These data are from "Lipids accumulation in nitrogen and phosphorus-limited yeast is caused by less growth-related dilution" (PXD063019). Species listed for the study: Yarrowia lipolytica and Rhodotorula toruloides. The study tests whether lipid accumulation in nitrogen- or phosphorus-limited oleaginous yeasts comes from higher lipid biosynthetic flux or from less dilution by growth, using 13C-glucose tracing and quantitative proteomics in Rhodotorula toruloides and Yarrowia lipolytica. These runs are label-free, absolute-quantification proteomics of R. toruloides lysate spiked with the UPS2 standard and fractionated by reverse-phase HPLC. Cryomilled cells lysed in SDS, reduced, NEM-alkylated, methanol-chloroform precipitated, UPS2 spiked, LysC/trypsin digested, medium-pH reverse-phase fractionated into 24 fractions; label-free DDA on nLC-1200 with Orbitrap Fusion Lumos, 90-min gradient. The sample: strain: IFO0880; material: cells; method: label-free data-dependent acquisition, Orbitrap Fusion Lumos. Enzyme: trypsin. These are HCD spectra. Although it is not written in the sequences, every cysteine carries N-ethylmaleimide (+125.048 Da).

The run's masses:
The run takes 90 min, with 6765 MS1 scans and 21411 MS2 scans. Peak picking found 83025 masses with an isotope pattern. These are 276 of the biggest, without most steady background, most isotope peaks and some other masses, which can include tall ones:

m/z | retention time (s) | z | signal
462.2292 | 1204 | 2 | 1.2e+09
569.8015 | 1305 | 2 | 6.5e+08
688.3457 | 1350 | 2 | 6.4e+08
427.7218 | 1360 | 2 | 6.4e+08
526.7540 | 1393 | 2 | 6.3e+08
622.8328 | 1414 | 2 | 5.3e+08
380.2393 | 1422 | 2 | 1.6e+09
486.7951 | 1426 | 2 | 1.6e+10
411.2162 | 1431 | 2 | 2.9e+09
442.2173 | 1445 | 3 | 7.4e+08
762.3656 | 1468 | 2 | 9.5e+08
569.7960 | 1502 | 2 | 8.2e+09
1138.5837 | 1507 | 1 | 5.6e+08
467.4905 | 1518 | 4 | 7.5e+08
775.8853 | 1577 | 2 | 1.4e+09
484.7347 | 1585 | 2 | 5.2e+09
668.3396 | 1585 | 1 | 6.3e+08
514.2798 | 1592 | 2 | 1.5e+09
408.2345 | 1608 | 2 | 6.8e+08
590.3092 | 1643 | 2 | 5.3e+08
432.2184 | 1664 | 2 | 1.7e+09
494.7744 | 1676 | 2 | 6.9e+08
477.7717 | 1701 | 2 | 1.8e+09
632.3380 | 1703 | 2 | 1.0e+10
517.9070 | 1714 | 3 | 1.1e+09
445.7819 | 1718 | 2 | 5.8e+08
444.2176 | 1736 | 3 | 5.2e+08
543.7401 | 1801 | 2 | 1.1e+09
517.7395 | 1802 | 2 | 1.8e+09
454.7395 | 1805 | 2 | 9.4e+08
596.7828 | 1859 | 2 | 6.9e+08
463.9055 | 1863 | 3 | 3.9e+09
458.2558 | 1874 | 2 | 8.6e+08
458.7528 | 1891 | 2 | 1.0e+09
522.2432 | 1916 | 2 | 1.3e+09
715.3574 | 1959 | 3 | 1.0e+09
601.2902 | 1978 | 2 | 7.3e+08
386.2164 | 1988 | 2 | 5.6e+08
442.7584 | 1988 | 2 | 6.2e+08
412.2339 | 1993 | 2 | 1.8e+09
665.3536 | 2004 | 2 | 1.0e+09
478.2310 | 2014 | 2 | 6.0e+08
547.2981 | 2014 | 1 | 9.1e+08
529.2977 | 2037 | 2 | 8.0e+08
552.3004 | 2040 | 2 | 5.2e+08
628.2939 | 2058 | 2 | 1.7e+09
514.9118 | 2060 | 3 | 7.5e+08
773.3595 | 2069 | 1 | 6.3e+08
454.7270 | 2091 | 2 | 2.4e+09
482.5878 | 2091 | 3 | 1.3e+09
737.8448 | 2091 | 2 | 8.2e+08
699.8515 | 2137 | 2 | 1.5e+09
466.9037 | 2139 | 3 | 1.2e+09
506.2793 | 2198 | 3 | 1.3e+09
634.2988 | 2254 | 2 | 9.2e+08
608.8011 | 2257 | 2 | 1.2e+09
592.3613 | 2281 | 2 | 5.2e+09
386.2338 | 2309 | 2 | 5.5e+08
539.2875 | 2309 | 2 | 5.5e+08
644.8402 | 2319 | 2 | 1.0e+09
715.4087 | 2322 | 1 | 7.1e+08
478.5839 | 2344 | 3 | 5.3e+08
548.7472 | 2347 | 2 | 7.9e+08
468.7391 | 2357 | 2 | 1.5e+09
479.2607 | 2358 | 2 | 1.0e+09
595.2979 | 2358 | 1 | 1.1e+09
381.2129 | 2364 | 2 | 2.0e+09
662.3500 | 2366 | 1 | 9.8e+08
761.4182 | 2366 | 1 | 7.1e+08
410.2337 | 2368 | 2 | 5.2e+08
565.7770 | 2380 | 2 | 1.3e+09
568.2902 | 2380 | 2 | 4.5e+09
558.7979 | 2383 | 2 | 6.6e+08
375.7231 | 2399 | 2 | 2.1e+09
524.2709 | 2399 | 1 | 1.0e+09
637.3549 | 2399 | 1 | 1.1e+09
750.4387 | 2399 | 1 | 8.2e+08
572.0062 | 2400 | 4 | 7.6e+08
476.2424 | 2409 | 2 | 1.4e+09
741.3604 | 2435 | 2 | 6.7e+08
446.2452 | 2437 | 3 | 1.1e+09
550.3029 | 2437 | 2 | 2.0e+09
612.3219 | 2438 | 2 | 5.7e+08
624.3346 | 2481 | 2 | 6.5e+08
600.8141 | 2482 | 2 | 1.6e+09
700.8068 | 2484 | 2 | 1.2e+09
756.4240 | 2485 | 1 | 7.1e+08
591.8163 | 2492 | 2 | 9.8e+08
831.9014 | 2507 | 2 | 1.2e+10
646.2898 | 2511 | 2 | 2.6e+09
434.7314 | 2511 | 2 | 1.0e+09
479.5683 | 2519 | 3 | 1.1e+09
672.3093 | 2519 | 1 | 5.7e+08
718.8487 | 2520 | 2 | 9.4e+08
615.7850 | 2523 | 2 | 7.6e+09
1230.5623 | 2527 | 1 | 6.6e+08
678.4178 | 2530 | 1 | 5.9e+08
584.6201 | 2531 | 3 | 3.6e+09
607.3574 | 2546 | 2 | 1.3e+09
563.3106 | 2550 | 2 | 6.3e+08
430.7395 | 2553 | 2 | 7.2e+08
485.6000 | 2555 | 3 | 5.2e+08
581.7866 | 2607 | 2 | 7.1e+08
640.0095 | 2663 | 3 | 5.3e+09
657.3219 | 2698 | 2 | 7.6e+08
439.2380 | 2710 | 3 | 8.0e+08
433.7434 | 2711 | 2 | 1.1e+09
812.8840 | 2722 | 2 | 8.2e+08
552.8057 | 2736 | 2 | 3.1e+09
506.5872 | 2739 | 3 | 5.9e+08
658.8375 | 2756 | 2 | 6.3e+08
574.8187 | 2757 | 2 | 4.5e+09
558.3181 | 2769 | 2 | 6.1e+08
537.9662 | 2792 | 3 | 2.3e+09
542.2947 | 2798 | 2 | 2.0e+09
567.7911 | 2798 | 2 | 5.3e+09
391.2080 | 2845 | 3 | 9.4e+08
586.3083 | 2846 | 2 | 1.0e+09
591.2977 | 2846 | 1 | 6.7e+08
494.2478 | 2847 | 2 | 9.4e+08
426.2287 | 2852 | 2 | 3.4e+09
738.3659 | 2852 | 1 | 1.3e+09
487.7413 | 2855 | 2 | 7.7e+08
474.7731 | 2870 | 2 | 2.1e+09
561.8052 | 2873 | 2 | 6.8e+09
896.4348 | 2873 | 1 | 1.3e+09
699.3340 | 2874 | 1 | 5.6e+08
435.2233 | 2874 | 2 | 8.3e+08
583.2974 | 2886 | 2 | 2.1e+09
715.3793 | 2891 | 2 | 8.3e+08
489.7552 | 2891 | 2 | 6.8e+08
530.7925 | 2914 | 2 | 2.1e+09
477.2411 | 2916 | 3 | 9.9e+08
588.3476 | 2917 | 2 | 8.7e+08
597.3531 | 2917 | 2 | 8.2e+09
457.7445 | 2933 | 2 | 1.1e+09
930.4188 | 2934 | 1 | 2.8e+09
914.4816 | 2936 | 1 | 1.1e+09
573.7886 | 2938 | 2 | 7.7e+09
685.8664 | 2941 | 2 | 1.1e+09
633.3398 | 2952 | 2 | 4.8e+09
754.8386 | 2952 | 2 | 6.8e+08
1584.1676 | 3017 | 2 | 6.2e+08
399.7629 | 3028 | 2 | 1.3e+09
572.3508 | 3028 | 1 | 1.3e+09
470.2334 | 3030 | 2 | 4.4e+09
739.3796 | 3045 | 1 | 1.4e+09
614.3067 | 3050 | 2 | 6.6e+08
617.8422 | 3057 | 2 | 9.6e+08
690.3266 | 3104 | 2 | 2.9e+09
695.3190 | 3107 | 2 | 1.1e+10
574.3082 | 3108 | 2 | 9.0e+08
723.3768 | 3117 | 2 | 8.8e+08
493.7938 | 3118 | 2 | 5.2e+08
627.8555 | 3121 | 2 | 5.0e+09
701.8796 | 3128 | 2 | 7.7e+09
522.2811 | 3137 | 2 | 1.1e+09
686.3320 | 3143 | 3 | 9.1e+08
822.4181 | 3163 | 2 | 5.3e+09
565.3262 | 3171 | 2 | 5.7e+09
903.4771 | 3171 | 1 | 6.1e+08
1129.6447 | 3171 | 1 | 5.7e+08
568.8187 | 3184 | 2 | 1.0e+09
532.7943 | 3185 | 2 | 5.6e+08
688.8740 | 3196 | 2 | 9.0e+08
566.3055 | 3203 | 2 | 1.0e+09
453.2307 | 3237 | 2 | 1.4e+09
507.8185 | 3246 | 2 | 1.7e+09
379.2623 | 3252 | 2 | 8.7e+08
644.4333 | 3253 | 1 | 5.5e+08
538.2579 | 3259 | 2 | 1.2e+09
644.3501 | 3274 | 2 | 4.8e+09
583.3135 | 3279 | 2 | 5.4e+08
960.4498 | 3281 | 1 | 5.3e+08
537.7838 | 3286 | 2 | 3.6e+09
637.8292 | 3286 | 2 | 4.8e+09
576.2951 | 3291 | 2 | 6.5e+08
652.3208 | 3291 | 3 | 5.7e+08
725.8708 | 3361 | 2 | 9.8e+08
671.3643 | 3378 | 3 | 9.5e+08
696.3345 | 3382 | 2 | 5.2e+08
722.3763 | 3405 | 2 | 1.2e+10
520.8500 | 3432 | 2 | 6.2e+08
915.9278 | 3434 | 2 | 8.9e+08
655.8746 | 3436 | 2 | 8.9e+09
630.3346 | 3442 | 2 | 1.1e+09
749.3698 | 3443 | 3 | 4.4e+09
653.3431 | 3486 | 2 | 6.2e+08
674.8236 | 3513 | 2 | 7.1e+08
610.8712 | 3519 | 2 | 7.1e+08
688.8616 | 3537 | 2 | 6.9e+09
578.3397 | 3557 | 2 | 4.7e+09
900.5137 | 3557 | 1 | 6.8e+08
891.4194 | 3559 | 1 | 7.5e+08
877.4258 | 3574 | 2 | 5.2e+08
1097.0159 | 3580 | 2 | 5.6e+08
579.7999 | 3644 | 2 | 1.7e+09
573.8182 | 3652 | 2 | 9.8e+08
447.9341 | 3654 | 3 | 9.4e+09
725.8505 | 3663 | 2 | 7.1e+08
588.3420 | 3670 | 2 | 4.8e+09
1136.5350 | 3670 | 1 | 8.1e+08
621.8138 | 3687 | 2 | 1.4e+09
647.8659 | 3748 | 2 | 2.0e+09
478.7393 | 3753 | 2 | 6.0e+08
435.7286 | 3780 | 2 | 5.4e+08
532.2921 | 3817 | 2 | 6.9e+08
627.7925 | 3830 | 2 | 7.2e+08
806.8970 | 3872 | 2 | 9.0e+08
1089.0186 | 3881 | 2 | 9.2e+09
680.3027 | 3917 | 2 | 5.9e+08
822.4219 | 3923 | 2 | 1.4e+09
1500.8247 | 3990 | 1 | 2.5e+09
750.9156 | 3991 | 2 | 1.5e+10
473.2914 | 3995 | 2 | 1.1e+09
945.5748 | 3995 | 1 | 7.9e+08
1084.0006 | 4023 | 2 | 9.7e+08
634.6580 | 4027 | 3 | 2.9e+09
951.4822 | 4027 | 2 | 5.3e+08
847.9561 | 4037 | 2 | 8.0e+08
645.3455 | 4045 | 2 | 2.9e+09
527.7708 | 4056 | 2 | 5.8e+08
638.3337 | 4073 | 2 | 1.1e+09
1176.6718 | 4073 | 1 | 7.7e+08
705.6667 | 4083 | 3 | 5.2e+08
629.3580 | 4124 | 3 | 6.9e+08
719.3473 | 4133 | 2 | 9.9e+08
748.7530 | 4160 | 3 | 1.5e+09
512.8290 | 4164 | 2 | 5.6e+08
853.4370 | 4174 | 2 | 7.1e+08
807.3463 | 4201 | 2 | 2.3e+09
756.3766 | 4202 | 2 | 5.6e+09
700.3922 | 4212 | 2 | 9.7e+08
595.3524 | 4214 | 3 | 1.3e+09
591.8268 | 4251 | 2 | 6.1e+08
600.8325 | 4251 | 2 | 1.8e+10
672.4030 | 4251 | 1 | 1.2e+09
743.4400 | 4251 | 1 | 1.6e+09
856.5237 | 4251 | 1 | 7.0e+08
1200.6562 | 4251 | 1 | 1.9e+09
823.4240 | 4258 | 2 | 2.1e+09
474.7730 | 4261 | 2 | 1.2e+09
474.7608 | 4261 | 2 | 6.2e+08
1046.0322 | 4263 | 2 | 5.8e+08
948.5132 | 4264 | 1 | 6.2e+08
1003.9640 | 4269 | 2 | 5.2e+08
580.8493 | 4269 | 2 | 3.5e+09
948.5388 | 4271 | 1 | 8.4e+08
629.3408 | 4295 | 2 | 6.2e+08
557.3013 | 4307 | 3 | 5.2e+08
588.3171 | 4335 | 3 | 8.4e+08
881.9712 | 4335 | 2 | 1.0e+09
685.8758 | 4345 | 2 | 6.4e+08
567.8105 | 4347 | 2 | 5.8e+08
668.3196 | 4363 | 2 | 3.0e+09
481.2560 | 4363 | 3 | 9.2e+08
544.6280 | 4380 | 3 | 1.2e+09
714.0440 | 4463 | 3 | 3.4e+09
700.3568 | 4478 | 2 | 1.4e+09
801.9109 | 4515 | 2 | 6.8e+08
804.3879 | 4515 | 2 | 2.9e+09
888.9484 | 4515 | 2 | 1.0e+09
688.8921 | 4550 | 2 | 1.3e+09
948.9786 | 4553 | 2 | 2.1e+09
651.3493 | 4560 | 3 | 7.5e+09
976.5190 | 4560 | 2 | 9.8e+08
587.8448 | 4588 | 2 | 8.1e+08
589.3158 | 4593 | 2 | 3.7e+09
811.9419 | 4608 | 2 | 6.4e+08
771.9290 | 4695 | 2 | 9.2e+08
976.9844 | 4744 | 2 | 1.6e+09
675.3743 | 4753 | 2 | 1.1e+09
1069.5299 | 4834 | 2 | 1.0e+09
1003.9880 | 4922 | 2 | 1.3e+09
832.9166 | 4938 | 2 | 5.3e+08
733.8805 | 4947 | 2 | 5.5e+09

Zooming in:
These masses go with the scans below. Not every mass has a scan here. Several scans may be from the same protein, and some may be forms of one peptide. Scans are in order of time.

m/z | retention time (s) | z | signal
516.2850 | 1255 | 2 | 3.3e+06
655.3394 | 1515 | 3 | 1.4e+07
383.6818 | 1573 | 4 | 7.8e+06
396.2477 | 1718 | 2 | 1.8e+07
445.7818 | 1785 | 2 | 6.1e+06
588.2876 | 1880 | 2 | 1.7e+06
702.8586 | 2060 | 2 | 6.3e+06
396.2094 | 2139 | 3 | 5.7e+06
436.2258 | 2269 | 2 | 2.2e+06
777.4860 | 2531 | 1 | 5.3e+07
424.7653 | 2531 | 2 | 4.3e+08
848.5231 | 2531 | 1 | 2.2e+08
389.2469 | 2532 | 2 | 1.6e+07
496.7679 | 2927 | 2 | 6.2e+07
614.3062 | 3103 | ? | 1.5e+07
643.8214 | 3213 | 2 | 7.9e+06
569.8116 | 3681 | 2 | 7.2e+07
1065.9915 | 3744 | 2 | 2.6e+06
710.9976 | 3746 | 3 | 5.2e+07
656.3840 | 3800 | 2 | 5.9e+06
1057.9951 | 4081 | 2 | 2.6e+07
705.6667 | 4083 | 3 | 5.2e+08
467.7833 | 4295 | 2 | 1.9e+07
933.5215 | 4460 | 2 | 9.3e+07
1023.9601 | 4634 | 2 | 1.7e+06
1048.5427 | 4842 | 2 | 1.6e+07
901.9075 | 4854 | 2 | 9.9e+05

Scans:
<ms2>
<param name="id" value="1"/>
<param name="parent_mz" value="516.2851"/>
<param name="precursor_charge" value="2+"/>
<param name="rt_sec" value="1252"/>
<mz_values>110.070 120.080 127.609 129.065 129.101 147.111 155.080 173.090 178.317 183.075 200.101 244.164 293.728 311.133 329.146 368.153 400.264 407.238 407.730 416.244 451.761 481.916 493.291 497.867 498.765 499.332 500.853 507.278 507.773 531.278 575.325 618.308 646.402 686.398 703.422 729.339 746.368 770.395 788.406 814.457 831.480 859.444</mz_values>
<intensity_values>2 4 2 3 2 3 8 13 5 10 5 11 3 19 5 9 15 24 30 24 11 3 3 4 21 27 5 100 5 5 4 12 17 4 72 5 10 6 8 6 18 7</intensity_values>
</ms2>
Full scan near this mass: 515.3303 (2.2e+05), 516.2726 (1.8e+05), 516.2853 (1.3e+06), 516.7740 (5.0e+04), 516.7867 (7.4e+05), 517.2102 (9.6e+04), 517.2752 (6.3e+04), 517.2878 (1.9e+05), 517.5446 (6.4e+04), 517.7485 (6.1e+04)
Fragment ions:
147.111: y1+ +K
244.164: y2+ +P
400.264: y3+ +R
499.332: y4+ +V
646.402: y5+ +F
703.422: y6+ +G
831.480: y7+ +Q
416.244: y7++
451.761: y8++ +A
329.146: b3+ +EAQ
788.406: b7+
129.101: y1-H2O+
686.398: y6-NH3+
814.457: y7-NH3+
407.730: y7-NH3++
183.075: b2-H2O+
311.133: b3-H2O+
368.153: b4-H2O+
770.395: b7-H2O+
173.090: a2+
507.278: precursor-H2O++
507.773: precursor-NH3++
200.101: int AQ
120.080: imm(F)
Candidate sequences: {"EAQGFVRPK": 0.99}

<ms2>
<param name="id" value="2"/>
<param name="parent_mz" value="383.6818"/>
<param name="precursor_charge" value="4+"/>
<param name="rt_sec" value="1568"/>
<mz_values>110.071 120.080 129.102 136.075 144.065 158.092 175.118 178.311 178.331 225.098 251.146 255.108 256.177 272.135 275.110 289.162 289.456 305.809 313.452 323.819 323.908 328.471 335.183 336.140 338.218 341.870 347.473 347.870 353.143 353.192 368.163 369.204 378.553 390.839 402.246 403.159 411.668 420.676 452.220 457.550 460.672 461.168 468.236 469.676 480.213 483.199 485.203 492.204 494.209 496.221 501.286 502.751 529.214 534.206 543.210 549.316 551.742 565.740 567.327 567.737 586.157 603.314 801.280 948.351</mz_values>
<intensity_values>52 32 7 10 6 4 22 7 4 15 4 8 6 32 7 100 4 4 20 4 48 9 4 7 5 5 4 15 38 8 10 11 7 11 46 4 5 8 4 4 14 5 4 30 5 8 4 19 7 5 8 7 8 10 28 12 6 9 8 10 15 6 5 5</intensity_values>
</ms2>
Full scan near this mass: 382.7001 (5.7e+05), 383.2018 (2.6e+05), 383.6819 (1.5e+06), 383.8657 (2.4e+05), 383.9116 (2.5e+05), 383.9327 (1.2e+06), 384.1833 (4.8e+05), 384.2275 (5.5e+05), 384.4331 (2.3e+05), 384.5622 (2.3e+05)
Fragment ions: none
Candidate sequences: no reliable match

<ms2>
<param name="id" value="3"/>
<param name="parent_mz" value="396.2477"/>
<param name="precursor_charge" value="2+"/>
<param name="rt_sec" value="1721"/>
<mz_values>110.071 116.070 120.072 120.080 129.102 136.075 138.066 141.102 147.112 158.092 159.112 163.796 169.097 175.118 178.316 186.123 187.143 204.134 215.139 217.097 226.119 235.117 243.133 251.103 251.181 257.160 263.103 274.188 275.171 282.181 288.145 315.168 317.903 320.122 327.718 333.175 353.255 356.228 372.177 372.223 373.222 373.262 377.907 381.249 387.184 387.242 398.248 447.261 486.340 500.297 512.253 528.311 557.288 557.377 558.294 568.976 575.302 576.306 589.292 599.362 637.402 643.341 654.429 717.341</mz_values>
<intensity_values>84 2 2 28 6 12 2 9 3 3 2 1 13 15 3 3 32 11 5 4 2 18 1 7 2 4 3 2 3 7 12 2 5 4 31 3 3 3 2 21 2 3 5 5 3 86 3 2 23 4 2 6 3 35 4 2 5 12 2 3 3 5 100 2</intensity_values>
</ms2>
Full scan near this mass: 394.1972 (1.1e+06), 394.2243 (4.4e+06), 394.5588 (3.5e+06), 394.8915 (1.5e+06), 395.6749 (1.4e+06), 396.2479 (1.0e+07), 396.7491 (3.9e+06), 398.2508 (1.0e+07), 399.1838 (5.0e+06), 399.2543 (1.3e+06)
Fragment ions:
175.118: y1+ +R
274.188: y2+ +V
486.340: y4+ +IV
557.377: y5+ +A
654.429: y6+ +P
327.718: y6++
235.117: b2+ +HP
158.092: y1-NH3+
257.160: y2-NH3+
356.228: y3-NH3+
637.402: y6-NH3+
288.145: b3-H2O+
500.297: b5-H2O+
599.362: b6-H2O+
387.242: precursor-H2O++
141.102: int PA-CO
169.097: int PA
282.181: int PAI
381.249: int PAIV
110.071: imm(H)
Candidate sequences: {"HPAIVVR": 0.99}

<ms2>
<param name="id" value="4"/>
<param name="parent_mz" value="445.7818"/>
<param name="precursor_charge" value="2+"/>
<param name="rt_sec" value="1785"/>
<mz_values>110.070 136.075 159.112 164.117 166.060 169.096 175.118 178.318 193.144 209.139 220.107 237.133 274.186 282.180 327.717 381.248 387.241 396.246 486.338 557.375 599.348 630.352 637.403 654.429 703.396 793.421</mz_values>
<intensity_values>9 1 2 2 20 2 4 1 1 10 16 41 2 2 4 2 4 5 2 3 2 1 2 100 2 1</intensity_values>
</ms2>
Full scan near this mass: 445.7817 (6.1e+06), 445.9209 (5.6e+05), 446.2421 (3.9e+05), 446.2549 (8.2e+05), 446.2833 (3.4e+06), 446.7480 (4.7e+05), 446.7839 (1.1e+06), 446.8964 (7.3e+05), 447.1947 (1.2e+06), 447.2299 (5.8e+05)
Against scan 3, the neutral mass is about 99.07 Da heavier. Recurring here: that scan's y1+, y2+, y4+, y5+, y6+ and y6++.
Fragment ions:
175.118: y1+ +R
274.186: y2+ +V
486.338: y4+ +IV
557.375: y5+ +A
654.429: y6+ +P
327.717: y6++
396.246: y7++ +H
237.133: b2+ +VH
637.403: y6-NH3+
209.139: a2+
169.096: int PA
282.180: int PAI
381.248: int PAIV
110.070: imm(H)
Candidate sequences: {"VHPAIVVR": 0.99}

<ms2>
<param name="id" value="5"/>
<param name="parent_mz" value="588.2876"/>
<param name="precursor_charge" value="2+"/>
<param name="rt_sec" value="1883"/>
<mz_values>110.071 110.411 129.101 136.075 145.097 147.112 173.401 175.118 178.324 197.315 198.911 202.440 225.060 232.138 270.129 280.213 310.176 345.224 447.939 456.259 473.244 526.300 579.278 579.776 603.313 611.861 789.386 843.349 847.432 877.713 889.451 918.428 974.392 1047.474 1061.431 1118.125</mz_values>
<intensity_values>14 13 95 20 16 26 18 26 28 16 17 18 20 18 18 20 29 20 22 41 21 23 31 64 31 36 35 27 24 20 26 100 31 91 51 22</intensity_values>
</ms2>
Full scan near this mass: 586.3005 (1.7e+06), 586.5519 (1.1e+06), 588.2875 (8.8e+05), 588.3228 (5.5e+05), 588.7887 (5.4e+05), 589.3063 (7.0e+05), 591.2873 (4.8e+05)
Fragment ions:
175.118: y1+ +R
345.224: y3+ +AV
603.313: y5+ +EE
789.386: y6+ +W
918.428: y7+ +E
1047.474: y8+ +E
456.259: y4-H2O+
579.278: precursor-H2O++
579.776: precursor-NH3++
Candidate sequences: {"KEEWEEAVR": 0.99}

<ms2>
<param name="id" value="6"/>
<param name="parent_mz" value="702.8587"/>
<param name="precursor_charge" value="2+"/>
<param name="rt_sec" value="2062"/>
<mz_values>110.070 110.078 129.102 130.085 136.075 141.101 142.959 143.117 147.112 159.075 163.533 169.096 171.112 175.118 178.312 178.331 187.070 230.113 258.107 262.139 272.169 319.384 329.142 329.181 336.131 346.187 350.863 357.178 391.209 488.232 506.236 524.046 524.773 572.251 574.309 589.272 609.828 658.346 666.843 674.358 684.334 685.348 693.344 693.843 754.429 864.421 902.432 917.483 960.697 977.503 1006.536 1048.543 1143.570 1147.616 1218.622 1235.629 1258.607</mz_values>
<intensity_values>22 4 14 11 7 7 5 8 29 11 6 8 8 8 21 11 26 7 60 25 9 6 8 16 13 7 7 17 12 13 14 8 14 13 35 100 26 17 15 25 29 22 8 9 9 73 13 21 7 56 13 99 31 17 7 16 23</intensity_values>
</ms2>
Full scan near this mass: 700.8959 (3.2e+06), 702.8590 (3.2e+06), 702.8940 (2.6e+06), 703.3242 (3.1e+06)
Fragment ions:
147.112: y1+ +K
262.139: y2+ +D
488.232: y4+ +PE
864.421: y7+ +GRY
977.503: y8+ +L
1048.543: y9+ +A
524.773: y9++
1147.616: y10+ +V
574.309: y10++
609.828: y11++ +A
674.358: y12++ +E
187.070: b2+ +GE
258.107: b3+ +A
357.178: b4+ +V
754.429: b8+
917.483: b9+ +Y
1143.570: b11+ +PE
1258.607: b12+ +D
129.102: y1-H2O+
130.085: y1-NH3+
159.075: a2+
230.113: a3+
329.181: a4+
693.843: precursor-H2O++
143.117: int AV-CO
171.112: int AV
136.075: imm(Y)
Candidate sequences: {"GEAVALGRYPEDK": 0.99}

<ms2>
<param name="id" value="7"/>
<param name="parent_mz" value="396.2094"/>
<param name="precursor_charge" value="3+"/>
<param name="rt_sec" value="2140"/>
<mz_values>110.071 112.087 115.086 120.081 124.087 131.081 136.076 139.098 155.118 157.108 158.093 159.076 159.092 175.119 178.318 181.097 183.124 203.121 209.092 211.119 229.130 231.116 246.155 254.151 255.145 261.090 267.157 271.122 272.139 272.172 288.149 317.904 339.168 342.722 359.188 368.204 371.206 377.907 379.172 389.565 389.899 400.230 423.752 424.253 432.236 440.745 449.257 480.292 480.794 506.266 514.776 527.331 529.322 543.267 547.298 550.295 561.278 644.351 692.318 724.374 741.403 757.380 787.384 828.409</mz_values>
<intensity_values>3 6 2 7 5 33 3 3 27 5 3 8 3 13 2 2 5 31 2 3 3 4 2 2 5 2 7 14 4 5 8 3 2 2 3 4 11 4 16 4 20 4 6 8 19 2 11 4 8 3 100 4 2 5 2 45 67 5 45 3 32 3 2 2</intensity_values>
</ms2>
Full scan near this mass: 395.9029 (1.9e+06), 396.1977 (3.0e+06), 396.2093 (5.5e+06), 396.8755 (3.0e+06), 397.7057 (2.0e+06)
Fragment ions:
175.119: y1+ +R
272.172: y2+ +P
400.230: y3+ +Q
547.298: y4+ +F
644.351: y5+ +P
741.403: y6+ +P
371.206: y6++
449.257: y7++ +R
514.776: y8++ +M
550.295: y9++ +A
159.076: b2+ +SA
543.267: b5+ +MRP
272.139: b5++
787.384: b7+ +PF
157.108: y1-H2O+
158.093: y1-NH3+
255.145: y2-NH3+
724.374: y6-NH3+
440.745: y7-NH3++
506.266: y8-NH3++
131.081: a2+
288.149: int MR
359.188: int AMR
112.087: imm(R-NH3)
120.081: imm(F)
Candidate sequences: {"SAMRPPFQPR": 0.99}

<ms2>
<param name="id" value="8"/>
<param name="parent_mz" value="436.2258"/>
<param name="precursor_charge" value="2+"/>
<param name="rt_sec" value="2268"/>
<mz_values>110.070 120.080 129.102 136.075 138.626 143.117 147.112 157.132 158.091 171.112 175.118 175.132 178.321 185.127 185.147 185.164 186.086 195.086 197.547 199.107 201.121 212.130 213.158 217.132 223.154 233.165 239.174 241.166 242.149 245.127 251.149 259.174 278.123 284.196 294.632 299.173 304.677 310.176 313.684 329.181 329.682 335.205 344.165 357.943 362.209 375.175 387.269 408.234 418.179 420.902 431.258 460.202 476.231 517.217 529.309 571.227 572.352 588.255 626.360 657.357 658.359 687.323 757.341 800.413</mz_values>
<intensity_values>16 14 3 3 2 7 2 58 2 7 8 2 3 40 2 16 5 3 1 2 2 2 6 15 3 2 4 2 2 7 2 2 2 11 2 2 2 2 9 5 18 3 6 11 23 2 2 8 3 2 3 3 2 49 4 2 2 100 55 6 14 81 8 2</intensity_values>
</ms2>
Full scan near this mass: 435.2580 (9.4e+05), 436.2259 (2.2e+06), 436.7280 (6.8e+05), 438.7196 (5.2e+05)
Fragment ions:
175.118: y1+ +R
460.202: y3+ +CG
517.217: y4+ +G
588.255: y5+ +A
294.632: y5++
687.323: y6+ +V
344.165: y6++
800.413: y7+ +L
185.127: b2+ +AL
284.196: b3+ +V
158.091: y1-NH3+
571.227: y5-NH3+
157.132: a2+
143.117: int VA-CO
171.112: int VA
185.164: int LV-CO
213.158: int LV
Candidate sequences: {"ALVAGCGR": 0.99}

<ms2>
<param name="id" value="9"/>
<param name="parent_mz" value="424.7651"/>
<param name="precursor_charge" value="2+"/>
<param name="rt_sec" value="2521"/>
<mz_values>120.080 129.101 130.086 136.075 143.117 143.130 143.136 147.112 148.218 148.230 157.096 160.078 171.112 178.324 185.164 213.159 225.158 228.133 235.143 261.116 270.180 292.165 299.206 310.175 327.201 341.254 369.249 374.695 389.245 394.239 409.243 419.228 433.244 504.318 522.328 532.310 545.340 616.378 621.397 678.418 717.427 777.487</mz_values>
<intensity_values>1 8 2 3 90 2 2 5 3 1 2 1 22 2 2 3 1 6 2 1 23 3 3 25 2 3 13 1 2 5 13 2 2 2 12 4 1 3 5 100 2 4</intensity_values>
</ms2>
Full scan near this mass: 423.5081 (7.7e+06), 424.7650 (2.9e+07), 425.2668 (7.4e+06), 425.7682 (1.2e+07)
Fragment ions:
147.112: y1+ +K
310.175: y2+ +Y
409.243: y3+ +V
522.328: y4+ +I
621.397: y5+ +V
678.418: y6+ +G
777.487: y7+ +V
389.245: y7++
171.112: b2+ +AV
228.133: b3+ +G
327.201: b4+ +V
129.101: y1-H2O+
130.086: y1-NH3+
292.165: y2-H2O+
504.318: y4-H2O+
143.117: a2+
299.206: a4+
157.096: int VG
185.164: int VI-CO
213.159: int VI
270.180: int GVI
369.249: int VGVI
136.075: imm(Y)
Candidate sequences: {"AVGVIVYK": 0.99}

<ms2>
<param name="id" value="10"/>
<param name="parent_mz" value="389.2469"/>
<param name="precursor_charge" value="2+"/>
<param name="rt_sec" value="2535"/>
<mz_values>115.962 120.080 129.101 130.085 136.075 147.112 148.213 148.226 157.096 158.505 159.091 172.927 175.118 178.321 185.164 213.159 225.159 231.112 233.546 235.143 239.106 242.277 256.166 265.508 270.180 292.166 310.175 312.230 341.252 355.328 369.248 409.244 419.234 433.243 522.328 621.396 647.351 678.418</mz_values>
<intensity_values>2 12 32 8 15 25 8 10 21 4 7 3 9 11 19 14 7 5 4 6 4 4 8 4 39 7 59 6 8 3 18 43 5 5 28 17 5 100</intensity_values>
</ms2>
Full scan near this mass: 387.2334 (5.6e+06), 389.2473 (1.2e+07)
Against scan 9, this peptide measures about 71.04 Da lighter. The two peak together, so the shorter may have broken off the longer in the ion source. Shared peaks include that scan's y1+, y2+, y3+, y4+, y5+ and y6+. Moved by the same mass: that scan's b3+ to 157.096 (b2+ here), b4+ to 256.166 (b3+ here).
Fragment ions:
147.112: y1+ +K
310.175: y2+ +Y
409.244: y3+ +V
522.328: y4+ +I
621.396: y5+ +V
678.418: y6+ +G
157.096: b2+ +VG
256.166: b3+ +V
369.248: b4+ +I
130.085: y1-NH3+
292.166: y2-H2O+
129.101: a2+
341.252: a4+
185.164: int VI-CO
213.159: int VI
270.180: int GVI
312.230: int VIV
136.075: imm(Y)
Candidate sequences: {"VGVIVYK": 0.99}

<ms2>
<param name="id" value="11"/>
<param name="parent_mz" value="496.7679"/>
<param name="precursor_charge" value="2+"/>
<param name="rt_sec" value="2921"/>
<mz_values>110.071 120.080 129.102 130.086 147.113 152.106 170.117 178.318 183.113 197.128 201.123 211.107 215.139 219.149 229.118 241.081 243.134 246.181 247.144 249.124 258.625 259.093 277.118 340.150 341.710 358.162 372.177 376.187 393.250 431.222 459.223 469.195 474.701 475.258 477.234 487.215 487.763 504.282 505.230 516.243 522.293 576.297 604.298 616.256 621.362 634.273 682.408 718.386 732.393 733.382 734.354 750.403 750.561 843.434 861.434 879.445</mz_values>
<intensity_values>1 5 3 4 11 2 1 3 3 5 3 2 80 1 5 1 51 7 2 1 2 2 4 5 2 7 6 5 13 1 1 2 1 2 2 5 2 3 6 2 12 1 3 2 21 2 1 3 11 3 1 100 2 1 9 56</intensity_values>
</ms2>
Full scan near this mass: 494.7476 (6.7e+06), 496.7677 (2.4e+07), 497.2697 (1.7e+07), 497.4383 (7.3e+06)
Fragment ions:
147.113: y1+ +K
246.181: y2+ +V
393.250: y3+ +F
522.293: y4+ +E
621.362: y5+ +V
750.403: y6+ +E
879.445: y7+ +E
243.134: b2+ +LE
372.177: b3+ +E
129.102: y1-H2O+
130.086: y1-NH3+
504.282: y4-H2O+
732.393: y6-H2O+
733.382: y6-NH3+
861.434: y7-H2O+
431.222: y7-H2O++
215.139: a2+
487.763: precursor-H2O++
201.123: int EV-CO
211.107: int EV-H2O
219.149: int FV-CO
229.118: int EV
241.081: int EE-H2O
247.144: int FV
249.124: int EF-CO
259.093: int EE
277.118: int EF
340.150: int EEV-H2O
358.162: int EEV
376.187: int VEF
475.258: int VEFV
505.230: int EVEF
120.080: imm(F)
Candidate sequences: {"LEEVEFVK": 0.99}

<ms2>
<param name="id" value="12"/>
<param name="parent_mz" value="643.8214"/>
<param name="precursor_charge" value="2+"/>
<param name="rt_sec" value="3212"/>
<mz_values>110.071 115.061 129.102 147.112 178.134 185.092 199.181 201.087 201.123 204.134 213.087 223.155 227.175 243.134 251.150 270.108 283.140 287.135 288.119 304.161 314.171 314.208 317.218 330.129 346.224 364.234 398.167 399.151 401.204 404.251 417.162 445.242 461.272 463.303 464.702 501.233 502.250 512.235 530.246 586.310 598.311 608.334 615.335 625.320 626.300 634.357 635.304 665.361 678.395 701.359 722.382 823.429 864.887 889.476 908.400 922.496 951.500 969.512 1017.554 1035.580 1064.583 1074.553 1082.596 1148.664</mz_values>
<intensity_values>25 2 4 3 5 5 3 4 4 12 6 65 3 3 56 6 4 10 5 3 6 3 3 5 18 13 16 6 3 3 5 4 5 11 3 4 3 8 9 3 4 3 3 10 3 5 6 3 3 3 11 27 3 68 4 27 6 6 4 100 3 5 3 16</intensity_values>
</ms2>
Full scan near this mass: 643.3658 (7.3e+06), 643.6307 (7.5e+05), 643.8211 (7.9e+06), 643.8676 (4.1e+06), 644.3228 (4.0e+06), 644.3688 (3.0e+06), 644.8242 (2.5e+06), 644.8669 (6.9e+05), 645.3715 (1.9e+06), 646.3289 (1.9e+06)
Fragment ions:
304.161: y2+ +ER
889.476: y7+
445.242: y7++
1074.553: y9+ +GQ
586.310: y10++ +P
213.087: b2+ +DP
270.108: b3+ +G
398.167: b4+ +Q
287.135: y2-NH3+
185.092: a2+
635.304: precursor-NH3++
283.140: int PGQ
Candidate sequences: {"DPGQPFLVEER": 0.99}
Likely interfering peptide: HILVTGGFGSIGK [z=2] - y1+ 147.112, y2+ 204.134, b2+ 251.150, y3+ 317.218, b3+ 364.234, y4+ 404.251, y5+ 461.272, b4+ 463.303, y7+ 665.361, b7+ 678.395, y8+ 722.382, y9+ 823.429, y10+ 922.496, b10+ 969.512, y11+ 1035.580, b11+ 1082.596, y12+ 1148.664

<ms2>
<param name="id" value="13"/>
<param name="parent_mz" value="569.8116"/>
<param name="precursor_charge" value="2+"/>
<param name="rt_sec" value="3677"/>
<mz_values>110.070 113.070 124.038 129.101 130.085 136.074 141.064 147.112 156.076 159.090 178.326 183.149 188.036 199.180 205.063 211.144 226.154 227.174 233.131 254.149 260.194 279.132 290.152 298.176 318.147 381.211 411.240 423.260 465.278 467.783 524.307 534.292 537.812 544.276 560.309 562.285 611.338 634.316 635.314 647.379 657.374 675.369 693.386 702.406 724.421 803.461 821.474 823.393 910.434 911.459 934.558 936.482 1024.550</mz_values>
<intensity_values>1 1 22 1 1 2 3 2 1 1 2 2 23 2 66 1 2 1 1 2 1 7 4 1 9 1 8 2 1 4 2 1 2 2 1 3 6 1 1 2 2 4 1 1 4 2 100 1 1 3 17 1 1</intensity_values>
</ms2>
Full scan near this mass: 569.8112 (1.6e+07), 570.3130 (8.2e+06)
Fragment ions:
147.112: y1+ +K
260.194: y2+ +L
423.260: y3+ +Y
524.307: y4+ +T
611.338: y5+ +S
724.421: y6+ +L
821.474: y7+ +P
411.240: y7++
934.558: y8+ +I
467.783: y8++
205.063: b2+ +GM[+15.9949]
318.147: b3+ +I
129.101: y1-H2O+
130.085: y1-NH3+
803.461: y7-H2O+
141.064: b2-CH4SO+
254.149: b3-CH4SO+
290.152: a3+
537.812: precursor-CH4SO++
183.149: int IP-CO
211.144: int IP
298.176: int PLS
562.285: int PLSTY
675.369: int PLSTYL
136.074: imm(Y)
Candidate sequences: {"GM[+15.9949]IPLSTYLK": 0.99}

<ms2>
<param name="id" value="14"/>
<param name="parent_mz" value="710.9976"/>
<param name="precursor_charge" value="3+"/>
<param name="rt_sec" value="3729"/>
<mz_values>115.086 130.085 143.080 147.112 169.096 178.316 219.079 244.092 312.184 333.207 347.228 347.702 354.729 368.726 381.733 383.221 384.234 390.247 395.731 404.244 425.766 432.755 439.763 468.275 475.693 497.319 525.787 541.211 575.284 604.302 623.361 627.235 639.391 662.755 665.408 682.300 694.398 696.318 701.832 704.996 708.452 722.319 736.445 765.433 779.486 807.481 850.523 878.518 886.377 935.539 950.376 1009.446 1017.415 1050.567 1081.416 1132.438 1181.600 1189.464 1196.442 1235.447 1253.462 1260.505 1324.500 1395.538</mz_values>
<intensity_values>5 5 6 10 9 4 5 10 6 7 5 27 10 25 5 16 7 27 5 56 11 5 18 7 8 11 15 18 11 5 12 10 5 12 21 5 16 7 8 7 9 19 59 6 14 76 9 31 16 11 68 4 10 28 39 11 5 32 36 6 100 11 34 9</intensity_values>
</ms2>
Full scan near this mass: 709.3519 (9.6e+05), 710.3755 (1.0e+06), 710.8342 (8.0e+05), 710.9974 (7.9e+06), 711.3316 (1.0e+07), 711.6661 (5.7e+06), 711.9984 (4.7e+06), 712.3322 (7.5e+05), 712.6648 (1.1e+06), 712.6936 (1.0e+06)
Fragment ions:
147.112: y1+ +K
347.228: y3+ +TV
575.284: y4+ +C
722.319: y5+ +M[+15.9949]
950.376: y6+ +C
475.693: y6++
1081.416: y7+ +M
541.211: y7++
1196.442: y8+ +D
1253.462: y9+ +G
627.235: y9++
1324.500: y10+ +A
662.755: y10++
1395.538: y11+ +A
1009.446: y17++
384.234: b3+ +LNR
497.319: b4+ +L
665.408: b6+ +PA
333.207: b6++
736.445: b7+ +A
368.726: b7++
807.481: b8+ +A
404.244: b8++
878.518: b9+ +A
439.763: b9++
935.539: b10+ +G
468.275: b10++
1050.567: b11+ +D
525.787: b11++
1181.600: b12+ +M
130.085: y1-NH3+
886.377: y6-CH4SO+
1017.415: y7-CH4SO+
1132.438: y8-CH4SO+
1189.464: y9-CH4SO+
1235.447: y9-H2O+
1260.505: y10-CH4SO+
395.731: b8-NH3++
708.452: a7+
779.486: a8+
850.523: a9+
704.996: precursor-H2O+++
115.086: int AA-CO
143.080: int AA
169.096: int PA
244.092: int AGD
Candidate sequences: {"LNRLPAAAAGDMCM[+15.9949]CTVK": 0.99}

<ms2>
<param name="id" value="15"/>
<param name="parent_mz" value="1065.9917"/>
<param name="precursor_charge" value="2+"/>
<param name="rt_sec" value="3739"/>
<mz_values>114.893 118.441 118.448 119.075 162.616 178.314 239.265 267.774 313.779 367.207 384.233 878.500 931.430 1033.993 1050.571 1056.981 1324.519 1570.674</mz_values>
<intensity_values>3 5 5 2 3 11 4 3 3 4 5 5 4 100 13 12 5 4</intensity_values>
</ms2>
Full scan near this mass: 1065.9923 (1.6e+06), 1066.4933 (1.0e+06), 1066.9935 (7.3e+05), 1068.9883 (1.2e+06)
Fragment ions:
1324.519: y10+
384.233: b3+ +LNR
1050.571: b11+
1570.674: y14-CH4SO+
367.207: b3-NH3+
1033.993: precursor-CH4SO++
1056.981: precursor-H2O++
Candidate sequences: {"LNRLPAAAAGDMCM[+15.9949]CTVK": 0.35, "LNRLPAAAAGDM[+15.9949]CMCTVK": 0.25}
Too few site-determining ions to place the modification firmly.

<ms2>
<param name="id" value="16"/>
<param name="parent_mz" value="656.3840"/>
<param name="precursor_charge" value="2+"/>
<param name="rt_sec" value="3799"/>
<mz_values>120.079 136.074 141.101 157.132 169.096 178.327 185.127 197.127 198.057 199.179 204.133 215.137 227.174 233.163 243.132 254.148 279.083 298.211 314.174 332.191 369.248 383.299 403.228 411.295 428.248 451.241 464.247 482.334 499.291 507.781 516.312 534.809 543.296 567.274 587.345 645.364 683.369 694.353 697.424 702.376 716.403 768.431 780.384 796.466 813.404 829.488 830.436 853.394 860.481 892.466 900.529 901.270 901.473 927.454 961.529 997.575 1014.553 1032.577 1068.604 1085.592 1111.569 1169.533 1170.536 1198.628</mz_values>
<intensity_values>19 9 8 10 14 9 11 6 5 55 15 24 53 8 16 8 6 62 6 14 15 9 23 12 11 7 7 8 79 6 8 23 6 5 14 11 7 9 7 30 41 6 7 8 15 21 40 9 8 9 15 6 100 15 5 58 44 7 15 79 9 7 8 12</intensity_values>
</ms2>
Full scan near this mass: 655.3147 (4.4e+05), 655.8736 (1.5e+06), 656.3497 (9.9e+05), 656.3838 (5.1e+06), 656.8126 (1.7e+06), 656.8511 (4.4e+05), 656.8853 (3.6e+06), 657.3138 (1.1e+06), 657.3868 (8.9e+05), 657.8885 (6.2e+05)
Fragment ions:
204.133: y2+ +GK
332.191: y3+ +Q
403.228: y4+ +A
516.312: y5+ +L
587.345: y6+ +A
702.376: y7+ +D
830.436: y8+ +Q
901.473: y9+ +A
451.241: y9++
1014.553: y10+ +L
507.781: y10++
1085.592: y11+ +A
543.296: y11++
227.174: b2+ +LL
298.211: b3+ +A
411.295: b4+ +L
482.334: b5+ +A
796.466: b8+ +QDA
499.291: y5-NH3+
813.404: y8-NH3+
199.179: a2+
383.299: a4+
157.132: int LA-CO
185.127: int LA
369.248: int LALA
Candidate sequences: {"LLALAQDALAQGK": 0.99}

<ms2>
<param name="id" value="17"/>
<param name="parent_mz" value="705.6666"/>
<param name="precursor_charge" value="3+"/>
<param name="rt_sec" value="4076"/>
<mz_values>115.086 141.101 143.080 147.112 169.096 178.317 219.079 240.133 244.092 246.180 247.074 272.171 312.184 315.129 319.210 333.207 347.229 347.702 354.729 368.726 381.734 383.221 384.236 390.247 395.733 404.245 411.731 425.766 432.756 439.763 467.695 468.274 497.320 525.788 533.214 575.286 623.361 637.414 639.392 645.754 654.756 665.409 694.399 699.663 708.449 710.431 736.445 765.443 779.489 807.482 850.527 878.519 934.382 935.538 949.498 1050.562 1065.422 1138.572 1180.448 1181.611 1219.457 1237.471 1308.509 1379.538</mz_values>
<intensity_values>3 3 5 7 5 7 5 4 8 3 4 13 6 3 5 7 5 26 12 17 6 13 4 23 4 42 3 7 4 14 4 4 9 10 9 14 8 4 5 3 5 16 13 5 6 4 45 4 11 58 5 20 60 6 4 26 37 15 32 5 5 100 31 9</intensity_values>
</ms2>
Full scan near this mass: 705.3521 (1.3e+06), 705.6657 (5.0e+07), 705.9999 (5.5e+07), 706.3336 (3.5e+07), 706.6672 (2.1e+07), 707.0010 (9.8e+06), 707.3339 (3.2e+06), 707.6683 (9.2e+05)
Against scan 14, this peptide measures about 15.99 Da lighter. Recurring here: scan 14's b10+, b10++, b11+, b11++, b12+, y1+, y3+ and y4+. Moved by the same mass, divided by the ion's charge: scan 14's y6+ to 934.382, y6++ to 467.695, y7+ to 1065.422, y7++ to 533.214, y8+ to 1180.448.
Fragment ions:
147.112: y1+ +K
246.180: y2+ +V
347.229: y3+ +T
575.286: y4+ +C
934.382: y6+ +CM
467.695: y6++
1065.422: y7+ +M
533.214: y7++
1180.448: y8+ +D
1237.471: y9+ +G
1308.509: y10+ +A
654.756: y10++
1379.538: y11+ +A
384.236: b3+ +LNR
497.320: b4+ +L
665.409: b6+ +PA
333.207: b6++
736.445: b7+ +A
368.726: b7++
807.482: b8+ +A
404.245: b8++
878.519: b9+ +A
439.763: b9++
935.538: b10+ +G
468.274: b10++
1050.562: b11+ +D
525.788: b11++
1181.611: b12+ +M
1219.457: y9-H2O+
645.754: y10-H2O++
395.733: b8-NH3++
637.414: a6+
708.449: a7+
779.489: a8+
850.527: a9+
699.663: precursor-H2O+++
115.086: int AA-CO
141.101: int PA-CO
143.080: int AA
169.096: int PA
219.079: int DM-CO
240.133: int PAA
244.092: int AGD
247.074: int DM
315.129: int AAGD
Candidate sequences: {"LNRLPAAAAGDMCMCTVK": 0.99}

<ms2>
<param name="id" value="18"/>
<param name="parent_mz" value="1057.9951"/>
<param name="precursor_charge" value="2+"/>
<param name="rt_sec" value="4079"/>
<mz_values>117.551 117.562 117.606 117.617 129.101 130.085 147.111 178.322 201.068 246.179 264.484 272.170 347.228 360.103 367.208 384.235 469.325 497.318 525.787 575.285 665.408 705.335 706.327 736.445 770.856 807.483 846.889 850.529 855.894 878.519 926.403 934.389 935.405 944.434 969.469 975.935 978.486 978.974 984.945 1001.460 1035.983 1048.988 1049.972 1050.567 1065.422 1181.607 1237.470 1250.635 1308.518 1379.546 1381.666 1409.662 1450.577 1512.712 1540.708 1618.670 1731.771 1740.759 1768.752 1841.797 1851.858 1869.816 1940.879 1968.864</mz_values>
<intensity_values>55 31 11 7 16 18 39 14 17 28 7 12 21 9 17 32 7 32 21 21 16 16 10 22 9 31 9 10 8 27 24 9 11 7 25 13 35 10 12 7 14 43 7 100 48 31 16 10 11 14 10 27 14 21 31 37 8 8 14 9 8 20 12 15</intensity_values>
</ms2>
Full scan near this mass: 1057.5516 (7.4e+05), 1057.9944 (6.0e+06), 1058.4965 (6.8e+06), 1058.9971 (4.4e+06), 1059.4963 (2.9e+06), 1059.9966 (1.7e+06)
Same neutral mass as scan 17, in a different charge state and at about the same time. Recurring here: that scan's y2+, y3+, y4+, y6+, y7+, y9+, y10+ and y11+.
Fragment ions:
147.111: y1+ +K
246.179: y2+ +V
347.228: y3+ +T
575.285: y4+ +C
706.327: y5+ +M
934.389: y6+ +C
1065.422: y7+ +M
1237.470: y9+ +GD
1308.518: y10+ +A
1379.546: y11+ +A
1450.577: y12+ +A
1618.670: y14+ +PA
1731.771: y15+ +L
944.434: y16++ +R
1001.460: y17++ +N
384.235: b3+ +LNR
497.318: b4+ +L
665.408: b6+ +PA
736.445: b7+ +A
807.483: b8+ +A
878.519: b9+ +A
1050.567: b11+ +GD
525.787: b11++
1181.607: b12+ +M
1409.662: b13+ +C
705.335: b13++
1540.708: b14+ +M
770.856: b14++
1768.752: b15+ +C
1869.816: b16+ +T
935.405: b16++
1968.864: b17+ +V
984.945: b17++
129.101: y1-H2O+
130.085: y1-NH3+
367.208: b3-NH3+
926.403: b16-H2O++
975.935: b17-H2O++
469.325: a4+
850.529: a9+
1381.666: a13+
1512.712: a14+
1740.759: a15+
1940.879: a17+
1048.988: precursor-H2O++
360.103: int MC
Candidate sequences: {"LNRLPAAAAGDMCMCTVK": 0.99}

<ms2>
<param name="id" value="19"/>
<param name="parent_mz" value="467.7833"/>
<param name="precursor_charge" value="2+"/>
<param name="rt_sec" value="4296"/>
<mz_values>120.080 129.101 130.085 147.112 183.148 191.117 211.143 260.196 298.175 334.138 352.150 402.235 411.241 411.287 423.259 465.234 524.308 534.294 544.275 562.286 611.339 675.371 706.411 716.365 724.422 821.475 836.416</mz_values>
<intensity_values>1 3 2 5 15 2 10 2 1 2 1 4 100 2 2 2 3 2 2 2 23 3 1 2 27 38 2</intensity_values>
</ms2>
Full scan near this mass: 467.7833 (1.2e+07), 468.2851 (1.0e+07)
Relative to scan 13, the neutral mass is about 204.06 Da lighter. Shared peaks include scan 13's y1+, y2+, y3+, y4+, y5+, y6+, y7+ and y7++.
Fragment ions:
147.112: y1+ +K
260.196: y2+ +L
423.259: y3+ +Y
524.308: y4+ +T
611.339: y5+ +S
724.422: y6+ +L
821.475: y7+ +P
411.241: y7++
211.143: b2+ +IP
675.371: b6+
129.101: y1-H2O+
130.085: y1-NH3+
706.411: y6-H2O+
402.235: y7-H2O++
183.148: a2+
298.175: int PLS
334.138: int STY-H2O
352.150: int STY
465.234: int LSTY
562.286: int PLSTY
Candidate sequences: {"IPLSTYLK": 0.99}

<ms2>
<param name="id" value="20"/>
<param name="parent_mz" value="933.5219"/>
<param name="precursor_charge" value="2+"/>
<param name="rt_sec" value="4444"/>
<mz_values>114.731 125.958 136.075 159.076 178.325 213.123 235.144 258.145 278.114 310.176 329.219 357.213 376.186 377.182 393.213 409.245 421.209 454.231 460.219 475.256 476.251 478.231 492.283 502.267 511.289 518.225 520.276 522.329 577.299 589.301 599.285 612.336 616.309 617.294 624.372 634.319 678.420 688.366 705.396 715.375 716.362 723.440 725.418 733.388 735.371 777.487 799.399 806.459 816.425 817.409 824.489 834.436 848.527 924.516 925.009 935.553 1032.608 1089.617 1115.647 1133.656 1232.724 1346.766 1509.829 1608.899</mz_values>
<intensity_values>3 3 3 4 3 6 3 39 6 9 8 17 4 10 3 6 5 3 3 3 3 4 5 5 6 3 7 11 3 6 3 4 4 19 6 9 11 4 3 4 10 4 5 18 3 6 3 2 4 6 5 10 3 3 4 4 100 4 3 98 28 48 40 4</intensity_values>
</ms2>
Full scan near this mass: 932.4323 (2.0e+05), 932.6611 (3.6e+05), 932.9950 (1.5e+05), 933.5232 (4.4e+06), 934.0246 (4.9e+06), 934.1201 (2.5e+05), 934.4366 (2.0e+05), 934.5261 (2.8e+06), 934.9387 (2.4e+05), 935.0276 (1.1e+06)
Compared with scan 9, this peptide measures about 1017.51 Da heavier. Recurring here: scan 9's y2+, y3+, y4+, y6+ and y7+.
Fragment ions:
310.176: y2+ +YK
409.245: y3+ +V
522.329: y4+ +I
678.420: y6+ +GV
777.487: y7+ +V
848.527: y8+ +A
935.553: y9+ +S
1032.608: y10+ +P
1133.656: y11+ +T
1232.724: y12+ +V
1346.766: y13+ +N
1509.829: y14+ +Y
1608.899: y15+ +V
159.076: b2+ +TG
258.145: b3+ +V
357.213: b4+ +V
520.276: b5+ +Y
634.319: b6+ +N
733.388: b7+ +V
834.436: b8+ +T
1115.647: y11-H2O+
502.267: b5-H2O+
616.309: b6-H2O+
617.294: b6-NH3+
715.375: b7-H2O+
716.362: b7-NH3+
816.425: b8-H2O+
817.409: b8-NH3+
329.219: a4+
492.283: a5+
705.396: a7+
924.516: precursor-H2O++
925.009: precursor-NH3++
278.114: int YN
377.182: int VYN
476.251: int VVYN
478.231: int YNVT
511.289: int PSAVGV
136.075: imm(Y)
Candidate sequences: {"TGVVYNVTPSAVGVIVYK": 0.99}

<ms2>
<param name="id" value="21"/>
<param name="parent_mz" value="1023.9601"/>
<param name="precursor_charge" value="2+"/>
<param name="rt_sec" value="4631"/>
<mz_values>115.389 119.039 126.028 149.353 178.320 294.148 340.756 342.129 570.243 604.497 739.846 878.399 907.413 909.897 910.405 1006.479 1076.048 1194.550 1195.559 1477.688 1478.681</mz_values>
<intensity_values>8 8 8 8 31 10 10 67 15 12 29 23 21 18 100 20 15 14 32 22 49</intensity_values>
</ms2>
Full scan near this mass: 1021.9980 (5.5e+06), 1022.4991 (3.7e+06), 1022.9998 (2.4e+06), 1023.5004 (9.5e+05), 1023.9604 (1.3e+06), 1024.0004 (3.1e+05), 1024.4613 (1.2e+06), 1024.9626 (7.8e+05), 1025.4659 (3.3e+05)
Fragment ions:
294.148: y2+ +M[+15.9949]K
907.413: y8+
1006.479: y9+ +V
1194.550: y11+ +GM
1477.688: y13+ +PW
909.897: y16++ +PED
570.243: b5+
910.405: b8+ +PWG
342.129: int DPE
Candidate sequences: {"LDPEDPWGMVGQADELM[+15.9949]K": 0.90}

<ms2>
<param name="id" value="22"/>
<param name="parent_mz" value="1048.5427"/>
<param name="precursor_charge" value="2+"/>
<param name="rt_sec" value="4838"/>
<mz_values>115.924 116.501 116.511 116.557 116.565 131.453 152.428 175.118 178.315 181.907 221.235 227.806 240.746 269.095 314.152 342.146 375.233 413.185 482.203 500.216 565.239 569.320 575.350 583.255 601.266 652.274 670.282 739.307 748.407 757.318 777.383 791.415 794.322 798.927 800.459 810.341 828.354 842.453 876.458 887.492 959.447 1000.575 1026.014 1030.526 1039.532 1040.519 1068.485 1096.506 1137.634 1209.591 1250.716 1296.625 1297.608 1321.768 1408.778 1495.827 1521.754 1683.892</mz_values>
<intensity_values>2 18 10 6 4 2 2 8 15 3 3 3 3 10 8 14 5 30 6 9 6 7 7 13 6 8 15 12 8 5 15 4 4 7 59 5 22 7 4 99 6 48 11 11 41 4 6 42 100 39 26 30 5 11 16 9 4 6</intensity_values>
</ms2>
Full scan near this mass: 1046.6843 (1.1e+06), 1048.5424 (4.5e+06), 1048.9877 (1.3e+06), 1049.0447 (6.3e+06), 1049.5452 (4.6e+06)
Fragment ions:
175.118: y1+ +R
375.233: y3+ +SL
575.350: y5+ +SL
800.459: y7+ +PQ
887.492: y8+ +S
1000.575: y9+ +L
1137.634: y10+ +H
569.320: y10++
1250.716: y11+ +I
1321.768: y12+ +A
1408.778: y13+ +S
1495.827: y14+ +S
748.407: y14++
1683.892: y16+ +ST
842.453: y16++
342.146: b2+ +CL
413.185: b3+ +A
500.216: b4+ +S
601.266: b5+ +T
959.447: b9+
1096.506: b10+ +H
1209.591: b11+ +L
1296.625: b12+ +S
482.203: b4-H2O+
583.255: b5-H2O+
670.282: b6-H2O+
757.318: b7-H2O+
828.354: b8-H2O+
314.152: a2+
1039.532: precursor-H2O++
Candidate sequences: {"CLASTSSAIHLSPQSLSLR": 0.99}

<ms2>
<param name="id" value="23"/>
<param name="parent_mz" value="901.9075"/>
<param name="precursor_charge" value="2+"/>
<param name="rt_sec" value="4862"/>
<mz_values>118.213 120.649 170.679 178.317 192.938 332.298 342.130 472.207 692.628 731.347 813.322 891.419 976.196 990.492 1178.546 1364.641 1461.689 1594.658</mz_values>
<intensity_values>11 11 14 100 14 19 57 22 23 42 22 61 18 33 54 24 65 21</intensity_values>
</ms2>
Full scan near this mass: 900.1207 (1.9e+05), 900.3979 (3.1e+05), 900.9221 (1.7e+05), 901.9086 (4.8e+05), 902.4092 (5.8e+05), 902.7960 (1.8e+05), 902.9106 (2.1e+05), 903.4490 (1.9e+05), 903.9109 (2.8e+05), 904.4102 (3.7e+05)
Fragment ions:
891.419: y8+
990.492: y9+ +V
1178.546: y11+ +GM
1364.641: y12+ +W
1461.689: y13+ +P
731.347: y13++
342.130: b3+ +PED
813.322: b7+
Candidate sequences: {"PEDPWGMVGQADELMK": 0.90}

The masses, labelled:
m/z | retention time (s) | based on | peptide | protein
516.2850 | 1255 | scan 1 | EAQGFVRPK | Uncharacterized protein (A0A0K3C6W4)
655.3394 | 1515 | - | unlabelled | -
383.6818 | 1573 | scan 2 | unlabelled | -
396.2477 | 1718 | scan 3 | HPAIVVR | 60S ribosomal protein l23 (A0A061AUT5)
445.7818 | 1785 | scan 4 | VHPAIVVR | 60S ribosomal protein l23 (A0A061AUT5)
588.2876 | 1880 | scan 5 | KEEWEEAVR | Co-chaperone (A0A2T0AAC5)
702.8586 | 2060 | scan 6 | GEAVALGRYPEDK | glucan 1,4-alpha-glucosidase (A0A2T0A8P9)
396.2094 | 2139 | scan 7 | SAMRPPFQPR | Uncharacterized protein (A0A0K3C6W4)
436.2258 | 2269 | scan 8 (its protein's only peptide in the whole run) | ALVAGCGR | Thiol methyltransferase 1 (A0A0K3C569) (rests on one peptide)
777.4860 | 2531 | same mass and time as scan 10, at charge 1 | VGVIVYK | RHTO0S19e02322g1_1 (A0A061BL35)
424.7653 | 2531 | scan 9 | AVGVIVYK | RHTO0S19e02322g1_1 (A0A061BL35)
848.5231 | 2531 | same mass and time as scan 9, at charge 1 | AVGVIVYK | RHTO0S19e02322g1_1 (A0A061BL35)
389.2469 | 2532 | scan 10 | VGVIVYK | RHTO0S19e02322g1_1 (A0A061BL35)
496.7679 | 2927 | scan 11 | LEEVEFVK | glucan 1,4-alpha-glucosidase (A0A2T0A8P9)
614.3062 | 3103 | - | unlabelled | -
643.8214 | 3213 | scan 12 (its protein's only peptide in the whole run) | DPGQPFLVEER | tRNA dimethylallyltransferase (A0A0K3CVM4) (rests on one peptide)
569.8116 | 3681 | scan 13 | GM[+15.9949]IPLSTYLK | RHTO0S19e02322g1_1 (A0A061BL35)
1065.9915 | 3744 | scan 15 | LNRLPAAAAGDMCM[+15.9949]CTVK (only a guess) | 60S ribosomal protein l23 (A0A061AUT5), if the peptide is right
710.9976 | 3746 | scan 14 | LNRLPAAAAGDMCM[+15.9949]CTVK | 60S ribosomal protein l23 (A0A061AUT5)
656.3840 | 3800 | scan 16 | LLALAQDALAQGK | Co-chaperone (A0A2T0AAC5)
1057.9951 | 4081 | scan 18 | LNRLPAAAAGDMCMCTVK | 60S ribosomal protein l23 (A0A061AUT5)
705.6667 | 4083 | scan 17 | LNRLPAAAAGDMCMCTVK | 60S ribosomal protein l23 (A0A061AUT5)
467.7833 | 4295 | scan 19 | IPLSTYLK | RHTO0S19e02322g1_1 (A0A061BL35)
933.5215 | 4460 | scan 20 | TGVVYNVTPSAVGVIVYK | RHTO0S19e02322g1_1 (A0A061BL35)
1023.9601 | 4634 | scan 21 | LDPEDPWGMVGQADELM[+15.9949]K | Co-chaperone (A0A2T0AAC5)
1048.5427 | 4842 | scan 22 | CLASTSSAIHLSPQSLSLR | Co-chaperone (A0A2T0AAC5)
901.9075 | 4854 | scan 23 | PEDPWGMVGQADELMK | Co-chaperone (A0A2T0AAC5)

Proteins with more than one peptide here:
- Scans 1 and 7: 2 peptides of Uncharacterized protein (FGENESH: predicted gene_1.444, A0A0K3C6W4). These scans cover residues 516-524 and 690-699 of its 1153 residues.
- Scans 3, 4, 14, 17 and 18: 3 peptides of 60S ribosomal protein l23 (FGENESH: predicted gene_9.274, A0A061AUT5). These scans cover residues 50-67 and 77-84 of its 141 residues. Scan 15 may belong here too.
- Scans 5, 16, 21, 22 and 23: 5 peptides of Co-chaperone (AAT19DRAFT_13971, A0A2T0AAC5). These scans cover residues 31-43, 170-188 and 375-401 of its 574 residues.
- Scans 6 and 11: 2 peptides of glucan 1,4-alpha-glucosidase (AAT19DRAFT_14743, A0A2T0A8P9). These scans cover residues 199-206 and 420-432 of its 628 residues.
- Scans 9, 10, 13, 19 and 20: 5 peptides of RHTO0S19e02322g1_1 (FGENESH: predicted gene_13.216, A0A061BL35). These scans cover residues 23-32 and 61-78 of its 160 residues.